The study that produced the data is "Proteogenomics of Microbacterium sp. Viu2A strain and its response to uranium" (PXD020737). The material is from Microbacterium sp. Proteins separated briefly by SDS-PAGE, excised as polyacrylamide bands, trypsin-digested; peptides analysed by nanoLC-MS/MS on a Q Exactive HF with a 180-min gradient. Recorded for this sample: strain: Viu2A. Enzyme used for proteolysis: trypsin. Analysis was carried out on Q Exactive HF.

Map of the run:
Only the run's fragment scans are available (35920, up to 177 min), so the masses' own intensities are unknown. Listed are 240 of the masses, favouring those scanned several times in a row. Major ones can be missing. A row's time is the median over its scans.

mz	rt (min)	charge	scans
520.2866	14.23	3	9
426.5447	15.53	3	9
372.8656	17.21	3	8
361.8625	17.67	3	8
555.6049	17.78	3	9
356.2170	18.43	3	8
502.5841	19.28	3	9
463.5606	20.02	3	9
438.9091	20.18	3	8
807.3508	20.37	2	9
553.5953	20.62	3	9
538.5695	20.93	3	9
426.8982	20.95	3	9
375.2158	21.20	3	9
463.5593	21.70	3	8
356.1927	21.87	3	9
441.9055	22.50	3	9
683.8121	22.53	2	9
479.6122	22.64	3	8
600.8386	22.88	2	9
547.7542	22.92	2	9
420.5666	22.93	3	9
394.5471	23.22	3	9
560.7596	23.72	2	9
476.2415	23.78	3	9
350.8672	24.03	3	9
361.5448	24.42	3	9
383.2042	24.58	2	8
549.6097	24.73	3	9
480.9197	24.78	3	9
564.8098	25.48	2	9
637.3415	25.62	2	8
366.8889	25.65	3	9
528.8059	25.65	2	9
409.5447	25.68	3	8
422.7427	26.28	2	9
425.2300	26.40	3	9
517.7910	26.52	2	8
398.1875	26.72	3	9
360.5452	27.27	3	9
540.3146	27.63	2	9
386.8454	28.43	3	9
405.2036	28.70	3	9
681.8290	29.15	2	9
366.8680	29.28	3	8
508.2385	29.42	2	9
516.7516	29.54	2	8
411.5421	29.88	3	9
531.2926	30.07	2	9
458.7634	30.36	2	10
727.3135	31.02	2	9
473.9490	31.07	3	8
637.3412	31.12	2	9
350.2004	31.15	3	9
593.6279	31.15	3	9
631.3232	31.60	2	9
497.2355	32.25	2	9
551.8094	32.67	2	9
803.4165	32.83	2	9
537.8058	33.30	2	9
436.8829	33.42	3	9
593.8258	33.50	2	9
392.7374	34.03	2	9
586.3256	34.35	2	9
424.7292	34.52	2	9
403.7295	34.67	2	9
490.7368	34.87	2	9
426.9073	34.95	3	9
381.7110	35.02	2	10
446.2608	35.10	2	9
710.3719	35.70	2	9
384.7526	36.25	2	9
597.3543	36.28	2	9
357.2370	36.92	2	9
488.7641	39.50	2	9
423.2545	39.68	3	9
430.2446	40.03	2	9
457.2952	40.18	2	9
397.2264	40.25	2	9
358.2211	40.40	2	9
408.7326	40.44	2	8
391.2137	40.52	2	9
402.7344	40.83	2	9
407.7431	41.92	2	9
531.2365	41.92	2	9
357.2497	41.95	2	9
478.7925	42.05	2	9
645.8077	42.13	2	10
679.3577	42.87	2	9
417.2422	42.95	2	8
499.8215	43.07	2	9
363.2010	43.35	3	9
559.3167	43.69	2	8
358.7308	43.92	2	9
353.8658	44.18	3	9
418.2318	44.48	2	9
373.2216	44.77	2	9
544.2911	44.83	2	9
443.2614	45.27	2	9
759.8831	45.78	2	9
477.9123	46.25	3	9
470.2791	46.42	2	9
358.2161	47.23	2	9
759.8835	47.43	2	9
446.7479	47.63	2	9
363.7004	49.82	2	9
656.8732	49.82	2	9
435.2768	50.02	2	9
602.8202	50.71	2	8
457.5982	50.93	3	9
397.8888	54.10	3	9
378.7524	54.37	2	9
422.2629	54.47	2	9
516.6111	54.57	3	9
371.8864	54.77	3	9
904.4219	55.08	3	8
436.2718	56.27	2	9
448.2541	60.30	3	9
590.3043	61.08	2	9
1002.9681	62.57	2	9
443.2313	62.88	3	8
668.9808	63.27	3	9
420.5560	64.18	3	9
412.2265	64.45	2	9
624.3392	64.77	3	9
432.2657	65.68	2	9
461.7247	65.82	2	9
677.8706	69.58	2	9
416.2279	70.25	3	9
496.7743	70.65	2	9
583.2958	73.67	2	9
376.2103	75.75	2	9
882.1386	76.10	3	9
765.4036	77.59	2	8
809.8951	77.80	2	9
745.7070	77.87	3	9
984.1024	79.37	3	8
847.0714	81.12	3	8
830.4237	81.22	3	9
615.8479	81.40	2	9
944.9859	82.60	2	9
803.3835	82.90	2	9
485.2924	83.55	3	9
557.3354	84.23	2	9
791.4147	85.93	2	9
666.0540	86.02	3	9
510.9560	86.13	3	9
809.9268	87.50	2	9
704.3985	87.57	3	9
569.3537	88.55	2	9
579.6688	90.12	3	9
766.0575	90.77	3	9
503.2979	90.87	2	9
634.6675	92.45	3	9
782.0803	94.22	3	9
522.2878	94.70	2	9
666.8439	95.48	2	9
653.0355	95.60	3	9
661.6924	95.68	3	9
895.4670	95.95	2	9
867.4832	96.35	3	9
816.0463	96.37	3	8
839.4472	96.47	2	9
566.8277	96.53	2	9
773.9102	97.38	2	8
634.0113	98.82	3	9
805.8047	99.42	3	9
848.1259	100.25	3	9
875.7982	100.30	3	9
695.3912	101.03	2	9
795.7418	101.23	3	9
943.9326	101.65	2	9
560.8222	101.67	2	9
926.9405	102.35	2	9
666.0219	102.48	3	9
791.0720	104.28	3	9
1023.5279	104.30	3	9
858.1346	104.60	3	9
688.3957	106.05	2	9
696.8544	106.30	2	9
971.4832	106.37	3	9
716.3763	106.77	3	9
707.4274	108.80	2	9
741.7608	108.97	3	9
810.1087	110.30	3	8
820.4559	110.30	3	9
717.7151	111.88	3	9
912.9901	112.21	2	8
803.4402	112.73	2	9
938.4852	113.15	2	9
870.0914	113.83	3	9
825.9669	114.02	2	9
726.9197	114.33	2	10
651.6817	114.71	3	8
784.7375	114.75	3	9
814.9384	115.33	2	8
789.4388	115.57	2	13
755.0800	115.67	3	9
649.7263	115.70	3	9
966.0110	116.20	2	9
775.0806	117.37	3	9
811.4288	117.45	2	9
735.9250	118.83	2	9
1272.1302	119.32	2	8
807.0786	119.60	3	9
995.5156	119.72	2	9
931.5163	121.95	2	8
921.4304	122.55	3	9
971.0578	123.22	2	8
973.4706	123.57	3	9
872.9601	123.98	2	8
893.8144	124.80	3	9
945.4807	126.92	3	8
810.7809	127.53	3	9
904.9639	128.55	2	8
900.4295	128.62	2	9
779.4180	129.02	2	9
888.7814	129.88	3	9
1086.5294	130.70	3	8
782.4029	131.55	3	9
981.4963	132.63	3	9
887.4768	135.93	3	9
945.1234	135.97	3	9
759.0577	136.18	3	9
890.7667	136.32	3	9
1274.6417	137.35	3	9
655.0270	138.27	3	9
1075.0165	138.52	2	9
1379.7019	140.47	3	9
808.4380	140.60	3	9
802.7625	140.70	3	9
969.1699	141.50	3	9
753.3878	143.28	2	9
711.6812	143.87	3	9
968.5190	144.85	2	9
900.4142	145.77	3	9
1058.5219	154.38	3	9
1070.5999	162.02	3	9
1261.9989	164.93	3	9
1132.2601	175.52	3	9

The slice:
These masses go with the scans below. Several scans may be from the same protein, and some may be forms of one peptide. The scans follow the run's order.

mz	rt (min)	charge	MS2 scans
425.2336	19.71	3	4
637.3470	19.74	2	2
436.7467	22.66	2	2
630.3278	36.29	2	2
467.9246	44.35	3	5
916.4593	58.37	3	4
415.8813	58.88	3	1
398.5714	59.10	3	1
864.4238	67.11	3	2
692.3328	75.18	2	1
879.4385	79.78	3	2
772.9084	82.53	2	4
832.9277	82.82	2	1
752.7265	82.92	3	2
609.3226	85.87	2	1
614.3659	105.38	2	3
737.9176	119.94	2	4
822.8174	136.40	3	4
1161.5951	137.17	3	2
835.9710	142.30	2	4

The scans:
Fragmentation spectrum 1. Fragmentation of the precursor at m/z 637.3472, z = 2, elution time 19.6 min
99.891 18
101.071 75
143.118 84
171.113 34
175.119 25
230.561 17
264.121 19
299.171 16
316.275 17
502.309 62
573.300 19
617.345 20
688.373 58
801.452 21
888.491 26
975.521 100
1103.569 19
What each peak is: y(1) +R (175.119), y(5) (502.309), y(7) +AD (688.373), y(8) +L (801.452), y(9) +S (888.491), y(10) +S (975.521), b(2) +AV (171.113), b(3) +Q (299.171), a(2) (143.118), Imm-Q (101.071)
Best match: AVQSSLADAGAKR (secure)
Source protein: Phosphoenolpyruvate carboxylase (ppc, A0A4Y4BB56, Microbacterium maritypicum)

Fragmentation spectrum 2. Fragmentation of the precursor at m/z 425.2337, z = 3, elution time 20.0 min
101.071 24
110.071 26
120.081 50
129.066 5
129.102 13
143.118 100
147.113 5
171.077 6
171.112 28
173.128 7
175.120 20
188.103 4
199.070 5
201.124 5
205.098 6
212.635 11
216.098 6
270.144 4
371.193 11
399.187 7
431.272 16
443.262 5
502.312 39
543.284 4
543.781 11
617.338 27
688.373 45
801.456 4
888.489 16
The same neutral mass as scan 1, in a different charge state and at about the same time. Recurring here: scan 1's b(2), y(1), y(5), y(7), y(8) and y(9).
What each peak is: y(1) +R (175.120), y(4) +GAK (431.272), y(5) +A (502.312), y(6) +D (617.338), y(7) +A (688.373), y(8) +L (801.456), y(9) +S (888.489), b(2) +AV (171.112), y(11)-H2O 2+ (543.284), y(11)-NH3 2+ (543.781), a(2) (143.118), int. AG (129.066), int. SL-CO (173.128), int. QS-CO (188.103), int. SL (201.124), int. QS (216.098), int. LADA (371.193), Imm-Q (101.071)
Best match: AVQSSLADAGAKR (secure)
Source protein: Phosphoenolpyruvate carboxylase (ppc, A0A4Y4BB56, Microbacterium maritypicum)

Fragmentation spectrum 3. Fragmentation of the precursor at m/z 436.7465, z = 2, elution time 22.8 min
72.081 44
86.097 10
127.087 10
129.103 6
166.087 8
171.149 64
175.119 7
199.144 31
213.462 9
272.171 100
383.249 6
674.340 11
What each peak is: y(1) +R (175.119), y(2) +P (272.171), y(6) (674.340), b(2) +VV (199.144), a(2) (171.149), Imm-V (72.081)
Best match: VVVSTDPR (probable)
Source protein: Cache domain-containing protein (F6W70_02270, A0AAD3X4M2, Microbacterium maritypicum)

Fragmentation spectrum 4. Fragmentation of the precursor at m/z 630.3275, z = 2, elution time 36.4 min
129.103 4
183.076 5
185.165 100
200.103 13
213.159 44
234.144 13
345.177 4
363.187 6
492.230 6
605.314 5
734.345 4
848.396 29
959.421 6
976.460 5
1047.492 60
What each peak is: y(2) +SK (234.144), y(3) +E (363.187), y(4) +E (492.230), y(5) +L (605.314), y(6) +E (734.345), y(7) +N (848.396), y(8) +Q (976.460), y(9) +A (1047.492), b(2) +LV (213.159), y(1)-H2O (129.103), y(3)-H2O (345.177), y(8)-NH3 (959.421), a(2) (185.165), int. AQ (200.103)
Best match: LVAQNELEESK (secure)
Source protein: DEAD/DEAH box helicase (F6W70_06750, A0A4Y4B7R8, Microbacterium maritypicum)

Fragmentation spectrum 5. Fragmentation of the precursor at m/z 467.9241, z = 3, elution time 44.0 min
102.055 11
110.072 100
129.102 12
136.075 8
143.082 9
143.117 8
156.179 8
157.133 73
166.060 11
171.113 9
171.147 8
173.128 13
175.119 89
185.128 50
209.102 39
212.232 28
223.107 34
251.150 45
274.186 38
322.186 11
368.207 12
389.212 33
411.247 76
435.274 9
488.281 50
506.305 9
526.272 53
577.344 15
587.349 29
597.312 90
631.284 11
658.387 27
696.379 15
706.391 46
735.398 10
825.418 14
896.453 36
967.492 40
What each peak is: y(1) +R (175.119), y(2) +V (274.186), y(3) +H (411.247), y(4) +D (526.272), y(5) +A (597.312), y(6) +V (696.379), y(7) +E (825.418), y(8) +A (896.453), y(9) +A (967.492), b(2) +AL (185.128), b(4) +LH (435.274), b(5) +A (506.305), b(6) +A (577.344), b(7) +E (706.391), a(2) (157.133), int. AA (143.082), int. VA-CO (143.117), int. VA (171.113), int. HA (209.102), int. LH (251.150), int. LHA (322.186), Imm-E (102.055), Imm-H (110.072)
Best match: ALLHAAEVADHVR (secure)
Source protein: Dihydrolipoyl dehydrogenase (pdhD, A0A4Y4B627, Microbacterium maritypicum)

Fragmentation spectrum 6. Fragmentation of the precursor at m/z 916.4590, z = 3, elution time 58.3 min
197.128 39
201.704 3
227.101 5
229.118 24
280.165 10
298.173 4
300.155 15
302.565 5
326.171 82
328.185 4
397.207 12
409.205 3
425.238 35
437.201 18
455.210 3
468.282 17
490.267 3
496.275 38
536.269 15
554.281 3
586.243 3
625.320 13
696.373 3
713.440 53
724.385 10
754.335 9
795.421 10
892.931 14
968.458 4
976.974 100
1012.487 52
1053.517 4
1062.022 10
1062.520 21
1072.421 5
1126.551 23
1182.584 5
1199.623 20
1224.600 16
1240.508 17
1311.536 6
What each peak is: y(6) (713.440), y(11) (1199.623), y(17) 2+ (892.931), y(19) 2+ +PA (976.974), y(20) 2+ +A (1012.487), y(21) 2+ +V (1062.022), y(22) 2+ +E (1126.551), y(24) 2+ +PV (1224.600), b(3) +AVE (300.155), b(4) +P (397.207), b(5) +V (496.275), b(6) +E (625.320), b(7) +V (724.385), b(8) +A (795.421), y(11)-NH3 (1182.584), y(19)-NH3 2+ (968.458), y(21)-NH3 2+ (1053.517), a(5) (468.282), int. PV (197.128), int. EP (227.101), int. VE (229.118), int. VEP (326.171), int. VEV (328.185), int. VEPV (425.238), int. EPVE (455.210), int. PTSNAD (586.243), y(21) 2+ 13C (1062.520)
Best match: AVEPVEVAPAPTSNADEANGDAPLTRR (probable)
Source protein: Uncharacterized protein (F6W70_09800, A0AAD4A032, Microbacterium maritypicum)

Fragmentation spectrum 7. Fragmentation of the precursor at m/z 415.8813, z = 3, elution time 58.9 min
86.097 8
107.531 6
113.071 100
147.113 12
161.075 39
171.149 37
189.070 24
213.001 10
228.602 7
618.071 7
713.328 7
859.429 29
What each peak is: y(1) +K (147.113), y(7) (859.429), b(2) +GM (189.070), a(2) (161.075), Imm-L/I (86.097)
Best match: GMVVDEAHFIK (probable)
Source protein: DEAD/DEAH box helicase (F6W70_06750, A0A4Y4B7R8, Microbacterium maritypicum)

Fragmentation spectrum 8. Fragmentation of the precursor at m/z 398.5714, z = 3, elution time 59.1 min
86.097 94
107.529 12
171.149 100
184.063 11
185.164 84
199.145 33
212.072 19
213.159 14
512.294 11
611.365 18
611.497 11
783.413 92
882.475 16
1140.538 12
What each peak is: y(4) (512.294), y(5) +V (611.365), y(7) +GD (783.413), y(8) +V (882.475), b(2) +VV (199.145), a(2) (171.149), int. VI-CO (185.164), int. VI (213.159), Imm-L/I (86.097)
Best match: VVIVGDVLHSR (secure)
Source protein: Aspartate carbamoyltransferase catalytic subunit (NMQ05_08820, A0ACD4BAG2, Microbacterium maritypicum)

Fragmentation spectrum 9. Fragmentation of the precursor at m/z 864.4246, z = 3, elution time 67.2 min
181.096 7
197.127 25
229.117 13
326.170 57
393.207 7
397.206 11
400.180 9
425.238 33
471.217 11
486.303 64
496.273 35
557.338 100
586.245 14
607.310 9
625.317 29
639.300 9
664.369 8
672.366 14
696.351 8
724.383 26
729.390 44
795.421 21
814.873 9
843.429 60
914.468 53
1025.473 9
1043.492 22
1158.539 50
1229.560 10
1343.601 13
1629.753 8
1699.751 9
Compared with scan 6, the neutral mass is about 156.10 Da lighter. Shared peaks include that scan's b(4), b(5), b(6), b(7) and b(8). Shifted by that mass, divided by the ion's charge: that scan's y(6) to 557.338 (y(5) here), y(17) 2+ to 814.873 (y(16) 2+ here).
What each peak is: y(4) (486.303), y(5) +A (557.338), y(6) +D (672.366), y(7) +G (729.390), y(8) +N (843.429), y(9) +A (914.468), y(10) +E (1043.492), y(11) +D (1158.539), y(12) +A (1229.560), y(13) +N (1343.601), y(16) 2+ +PTS (814.873), y(17) +A (1699.751), b(4) (397.206), b(5) +V (496.273), b(6) +E (625.317), b(7) +V (724.383), b(8) +A (795.421), b(6)-H2O (607.310), int. PV (197.127), int. VE (229.117), int. VEP (326.170), int. PTSN (400.180), int. VEPV (425.238), int. PTSNA (471.217), int. PTSNAD (586.245)
Best match: AVEPVEVAPAPTSNADEANGDAPLTR (secure)
Source protein: Uncharacterized protein (F6W70_09800, A0AAD4A032, Microbacterium maritypicum)

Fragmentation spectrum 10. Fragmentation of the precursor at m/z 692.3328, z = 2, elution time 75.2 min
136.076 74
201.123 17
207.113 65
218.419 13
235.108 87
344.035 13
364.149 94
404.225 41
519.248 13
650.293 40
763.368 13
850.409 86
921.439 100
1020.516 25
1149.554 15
What each peak is: y(4) (404.225), y(5) +D (519.248), y(6) +M (650.293), y(7) +I (763.368), y(8) +S (850.409), y(9) +A (921.439), y(10) +V (1020.516), y(11) +E (1149.554), b(2) +YA (235.108), b(3) +E (364.149), a(2) (207.113), int. SI (201.123), Imm-Y (136.076)
Best match: YAEVASIMDAASR (secure)
Source protein: Phosphoenolpyruvate carboxylase (ppc, A0A4Y4BB56, Microbacterium maritypicum)

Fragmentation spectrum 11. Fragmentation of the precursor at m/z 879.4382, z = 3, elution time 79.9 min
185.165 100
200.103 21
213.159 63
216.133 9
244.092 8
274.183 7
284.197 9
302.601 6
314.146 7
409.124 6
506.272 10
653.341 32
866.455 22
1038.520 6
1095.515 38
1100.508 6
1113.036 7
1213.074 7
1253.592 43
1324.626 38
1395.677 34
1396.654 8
What each peak is: y(2) +VR (274.183), y(4) +TM (506.272), y(5) +F (653.341), y(7) +NV (866.455), y(9) +GD (1038.520), y(10) +G (1095.515), y(12) +GT (1253.592), y(13) +A (1324.626), y(14) +A (1395.677), y(21) 2+ (1113.036), b(2) +LV (213.159), b(3) +A (284.197), a(2) (185.165), int. AQ (200.103), int. SK (216.133), int. NE (244.092), int. AQN (314.146)
Best match: LVAQNELEESKAAGTGGDNVFTMVR (secure)
Source protein: DEAD/DEAH box helicase (F6W70_06750, A0A4Y4B7R8, Microbacterium maritypicum)

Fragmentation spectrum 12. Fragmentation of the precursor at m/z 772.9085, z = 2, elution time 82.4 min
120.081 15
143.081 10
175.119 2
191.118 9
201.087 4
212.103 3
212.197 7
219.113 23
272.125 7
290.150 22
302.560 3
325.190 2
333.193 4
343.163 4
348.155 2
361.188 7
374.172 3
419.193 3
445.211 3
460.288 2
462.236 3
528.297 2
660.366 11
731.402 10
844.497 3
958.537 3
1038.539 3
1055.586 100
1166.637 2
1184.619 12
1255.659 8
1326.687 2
What each peak is: y(1) +R (175.119), y(4) +LAT (460.288), y(6) +AE (660.366), y(7) +A (731.402), y(8) +L (844.497), y(9) +N (958.537), y(10) +P (1055.586), y(10) 2+ (528.297), y(11) +E (1184.619), y(12) +A (1255.659), y(13) +A (1326.687), b(2) +FA (219.113), b(3) +A (290.150), b(4) +A (361.188), a(2) (191.118), a(4) (333.193), int. AA (143.081), int. AE (201.087), int. PN (212.103), int. AAE (272.125), int. PNL (325.190), int. AAAE (343.163), Imm-F (120.081)
Best match: FAAAEPNLAAELATR (secure)
Source protein: Phosphoenolpyruvate carboxylase (ppc, A0A4Y4BB56, Microbacterium maritypicum)

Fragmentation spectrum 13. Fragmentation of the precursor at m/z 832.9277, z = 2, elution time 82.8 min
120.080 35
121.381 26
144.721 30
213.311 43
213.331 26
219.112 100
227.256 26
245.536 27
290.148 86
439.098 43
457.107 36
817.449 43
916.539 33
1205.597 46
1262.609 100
What each peak is: y(8) (817.449), y(11) +C[+57.0215]EV (1205.597), y(12) +G (1262.609), b(2) +FA (219.112), b(3) +A (290.148), Imm-F (120.080)
Best match: FAALGC[+57.0215]EVTLTNGVGR (probable)
Source protein: Cache domain-containing protein (F6W70_02270, A0AAD3X4M2, Microbacterium maritypicum)

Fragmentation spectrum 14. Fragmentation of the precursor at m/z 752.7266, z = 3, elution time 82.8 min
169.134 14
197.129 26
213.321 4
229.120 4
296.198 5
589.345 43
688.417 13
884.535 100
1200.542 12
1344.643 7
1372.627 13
What each peak is: y(5) (589.345), y(6) +V (688.417), y(8) +PV (884.535), b(2) +ID (229.120), b(12) (1200.542), b(14) +TA (1372.627), a(14) (1344.643), int. PV-CO (169.134), int. PV (197.129), int. PVV (296.198)
Best match: IDDALRGEDSGATAPVVPAFVR (uncertain)
Source protein: Phosphoenolpyruvate carboxylase (ppc, A0A4Y4BB56, Microbacterium maritypicum), if the peptide is right

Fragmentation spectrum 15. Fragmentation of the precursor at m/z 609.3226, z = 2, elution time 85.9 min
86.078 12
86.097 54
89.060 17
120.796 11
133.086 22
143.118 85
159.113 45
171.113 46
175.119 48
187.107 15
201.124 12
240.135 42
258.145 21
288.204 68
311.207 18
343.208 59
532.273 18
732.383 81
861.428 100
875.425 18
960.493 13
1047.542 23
What each peak is: y(1) +R (175.119), y(2) +L (288.204), y(4) +ED (532.273), y(6) +SL (732.383), y(7) +E (861.428), y(8) +V (960.493), y(9) +S (1047.542), b(2) +GL (171.113), b(3) +S (258.145), b(3)-H2O (240.135), a(2) (143.118), int. SV-CO (159.113), int. SV (187.107), int. LS (201.124), Imm-L/I (86.097)
Best match: GLSVESLEDLR (secure)
Source protein: Phosphoenolpyruvate carboxylase (ppc, A0A4Y4BB56, Microbacterium maritypicum)

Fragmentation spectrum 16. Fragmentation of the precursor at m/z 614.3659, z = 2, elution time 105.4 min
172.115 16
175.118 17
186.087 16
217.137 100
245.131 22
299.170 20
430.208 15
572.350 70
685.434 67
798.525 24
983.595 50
What each peak is: y(1) +R (175.118), y(5) (572.350), y(6) +L (685.434), y(7) +L (798.525), y(9) +GQ (983.595), b(2) +ML (245.131), b(4) +GQ (430.208), a(2) (217.137), int. GQ (186.087), int. LGQ (299.170)
Best match: MLGQLLGQVLR (secure)
Source protein: Phosphoenolpyruvate carboxylase (ppc, A0A4Y4BB56, Microbacterium maritypicum)

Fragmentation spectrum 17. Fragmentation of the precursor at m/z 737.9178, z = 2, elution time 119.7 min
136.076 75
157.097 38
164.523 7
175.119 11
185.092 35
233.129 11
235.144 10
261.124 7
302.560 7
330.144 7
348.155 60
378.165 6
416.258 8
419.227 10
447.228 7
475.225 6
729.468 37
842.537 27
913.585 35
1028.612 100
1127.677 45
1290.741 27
What each peak is: y(1) +R (175.119), y(3) +QL (416.258), y(6) +SLL (729.468), y(7) +L (842.537), y(8) +A (913.585), y(9) +D (1028.612), y(10) +V (1127.677), y(11) +Y (1290.741), b(2) +SP (185.092), b(3) +Y (348.155), b(4) +V (447.228), b(3)-H2O (330.144), a(2) (157.097), a(4) (419.227), int. PY-CO (233.129), int. PY (261.124), int. YVD (378.165), Imm-Y (136.076)
Best match: SPYVDALSLLQLR (secure)
Source protein: Phosphoenolpyruvate carboxylase (ppc, A0A4Y4BB56, Microbacterium maritypicum)

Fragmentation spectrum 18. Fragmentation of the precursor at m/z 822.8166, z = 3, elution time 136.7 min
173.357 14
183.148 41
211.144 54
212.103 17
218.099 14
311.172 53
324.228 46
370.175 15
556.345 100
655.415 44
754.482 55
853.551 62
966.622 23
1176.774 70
What each peak is: y(5) (556.345), y(6) +V (655.415), y(7) +V (754.482), y(8) +V (853.551), y(11) +PLL (1176.774), b(4)-H2O (370.175), int. PL-CO (183.148), int. PL (211.144), int. PN (212.103), int. VPN (311.172), int. PLL (324.228)
Best match: TAQSVLAASVAGAYPLLVVVPNVVK (probable)
Source protein: DEAD/DEAH box helicase (F6W70_06750, A0A4Y4B7R8, Microbacterium maritypicum)

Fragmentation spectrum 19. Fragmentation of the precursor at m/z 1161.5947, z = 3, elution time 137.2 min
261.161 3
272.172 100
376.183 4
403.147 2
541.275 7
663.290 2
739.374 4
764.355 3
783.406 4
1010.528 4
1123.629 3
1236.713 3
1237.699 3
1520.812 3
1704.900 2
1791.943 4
What each peak is: y(2) +PR (272.172), y(5) +PGD (541.275), y(8) +GGK (783.406), y(11) +GAV (1010.528), y(12) +L (1123.629), y(13) +L (1236.713), y(19) (1791.943), b(2) +FL (261.161), b(3) +D (376.183), b(6) +TGE (663.290), b(7) +T (764.355), int. DTGE (403.147)
Best match: FLDTGETLTDDDLAAIAANDAILLGAVGGKPGDPR (probable)
Source protein: 3-isopropylmalate dehydrogenase (leuB, A0AAD4A025, Microbacterium maritypicum)

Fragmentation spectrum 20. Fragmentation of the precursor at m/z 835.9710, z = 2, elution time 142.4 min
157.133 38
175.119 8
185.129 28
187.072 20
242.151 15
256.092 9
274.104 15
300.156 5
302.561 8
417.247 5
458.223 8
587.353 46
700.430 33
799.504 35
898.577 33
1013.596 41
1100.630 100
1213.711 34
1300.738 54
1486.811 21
What each peak is: y(1) +R (175.119), y(3) +IE (417.247), y(5) +GL (587.353), y(6) +L (700.430), y(7) +V (799.504), y(8) +V (898.577), y(9) +D (1013.596), y(10) +S (1100.630), y(11) +L (1213.711), y(12) +S (1300.738), y(14) +GE (1486.811), b(2) +AL (185.129), b(3) +G (242.151), b(5) +ES (458.223), a(2) (157.133), int. GE (187.072), int. GES-H2O (256.092), int. GES (274.104), int. LGE (300.156)
Best match: ALGESLSDVVLGLIER (secure)
Source protein: Glycerol-3-phosphate dehydrogenase/oxidase (F6W70_07620, A0AAD3X6D5, Microbacterium maritypicum)

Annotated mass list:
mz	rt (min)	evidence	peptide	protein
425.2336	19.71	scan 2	AVQSSLADAGAKR	ppc
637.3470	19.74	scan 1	AVQSSLADAGAKR	ppc
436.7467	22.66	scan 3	VVVSTDPR	Cache domain-containing protein (A0AAD3X4M2)
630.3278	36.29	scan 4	LVAQNELEESK	DEAD/DEAH box helicase (A0A4Y4B7R8)
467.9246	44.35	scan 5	ALLHAAEVADHVR	pdhD
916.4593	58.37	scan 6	AVEPVEVAPAPTSNADEANGDAPLTRR	Uncharacterized protein (A0AAD4A032)
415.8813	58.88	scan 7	GMVVDEAHFIK	DEAD/DEAH box helicase (A0A4Y4B7R8)
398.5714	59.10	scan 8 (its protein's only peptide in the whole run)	VVIVGDVLHSR	Aspartate carbamoyltransferase catalytic subunit (A0ACD4BAG2) (rests on one peptide)
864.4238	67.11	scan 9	AVEPVEVAPAPTSNADEANGDAPLTR	Uncharacterized protein (A0AAD4A032)
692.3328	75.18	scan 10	YAEVASIMDAASR	ppc
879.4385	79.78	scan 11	LVAQNELEESKAAGTGGDNVFTMVR	DEAD/DEAH box helicase (A0A4Y4B7R8)
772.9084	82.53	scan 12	FAAAEPNLAAELATR	ppc
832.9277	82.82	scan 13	FAALGC[+57.0215]EVTLTNGVGR	Cache domain-containing protein (A0AAD3X4M2)
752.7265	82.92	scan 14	IDDALRGEDSGATAPVVPAFVR (uncertain)	ppc, if the peptide is right
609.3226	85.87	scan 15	GLSVESLEDLR	ppc
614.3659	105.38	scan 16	MLGQLLGQVLR	ppc
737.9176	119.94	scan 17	SPYVDALSLLQLR	ppc
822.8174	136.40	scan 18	TAQSVLAASVAGAYPLLVVVPNVVK	DEAD/DEAH box helicase (A0A4Y4B7R8)
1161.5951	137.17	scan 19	FLDTGETLTDDDLAAIAANDAILLGAVGGKPGDPR	leuB
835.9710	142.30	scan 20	ALGESLSDVVLGLIER	Glycerol-3-phosphate dehydrogenase/oxidase (A0AAD3X6D5)

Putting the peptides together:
- Scans 1, 2, 10, 12, 15, 16 and 17: 6 peptides of Phosphoenolpyruvate carboxylase (ppc, A0A4Y4BB56, Microbacterium maritypicum). These scans cover residues 38-48, 340-354, 395-407, 671-683, 721-731 and 845-857 of its 897 residues. Scan 14 may belong here too.
- Scans 3 and 13: 2 peptides of Cache domain-containing protein (F6W70_02270, A0AAD3X4M2, Microbacterium maritypicum). These scans cover residues 180-203 of its 235 residues.
- Scans 4, 7, 11 and 18: 4 peptides of DEAD/DEAH box helicase (F6W70_06750, A0A4Y4B7R8, Microbacterium maritypicum). These scans cover residues 258-282, 336-346 and 508-532 of its 714 residues.
- Scans 6 and 9: 2 peptides of Uncharacterized protein (F6W70_09800, A0AAD4A032, Microbacterium maritypicum). These scans cover residues 50-76 of its 399 residues.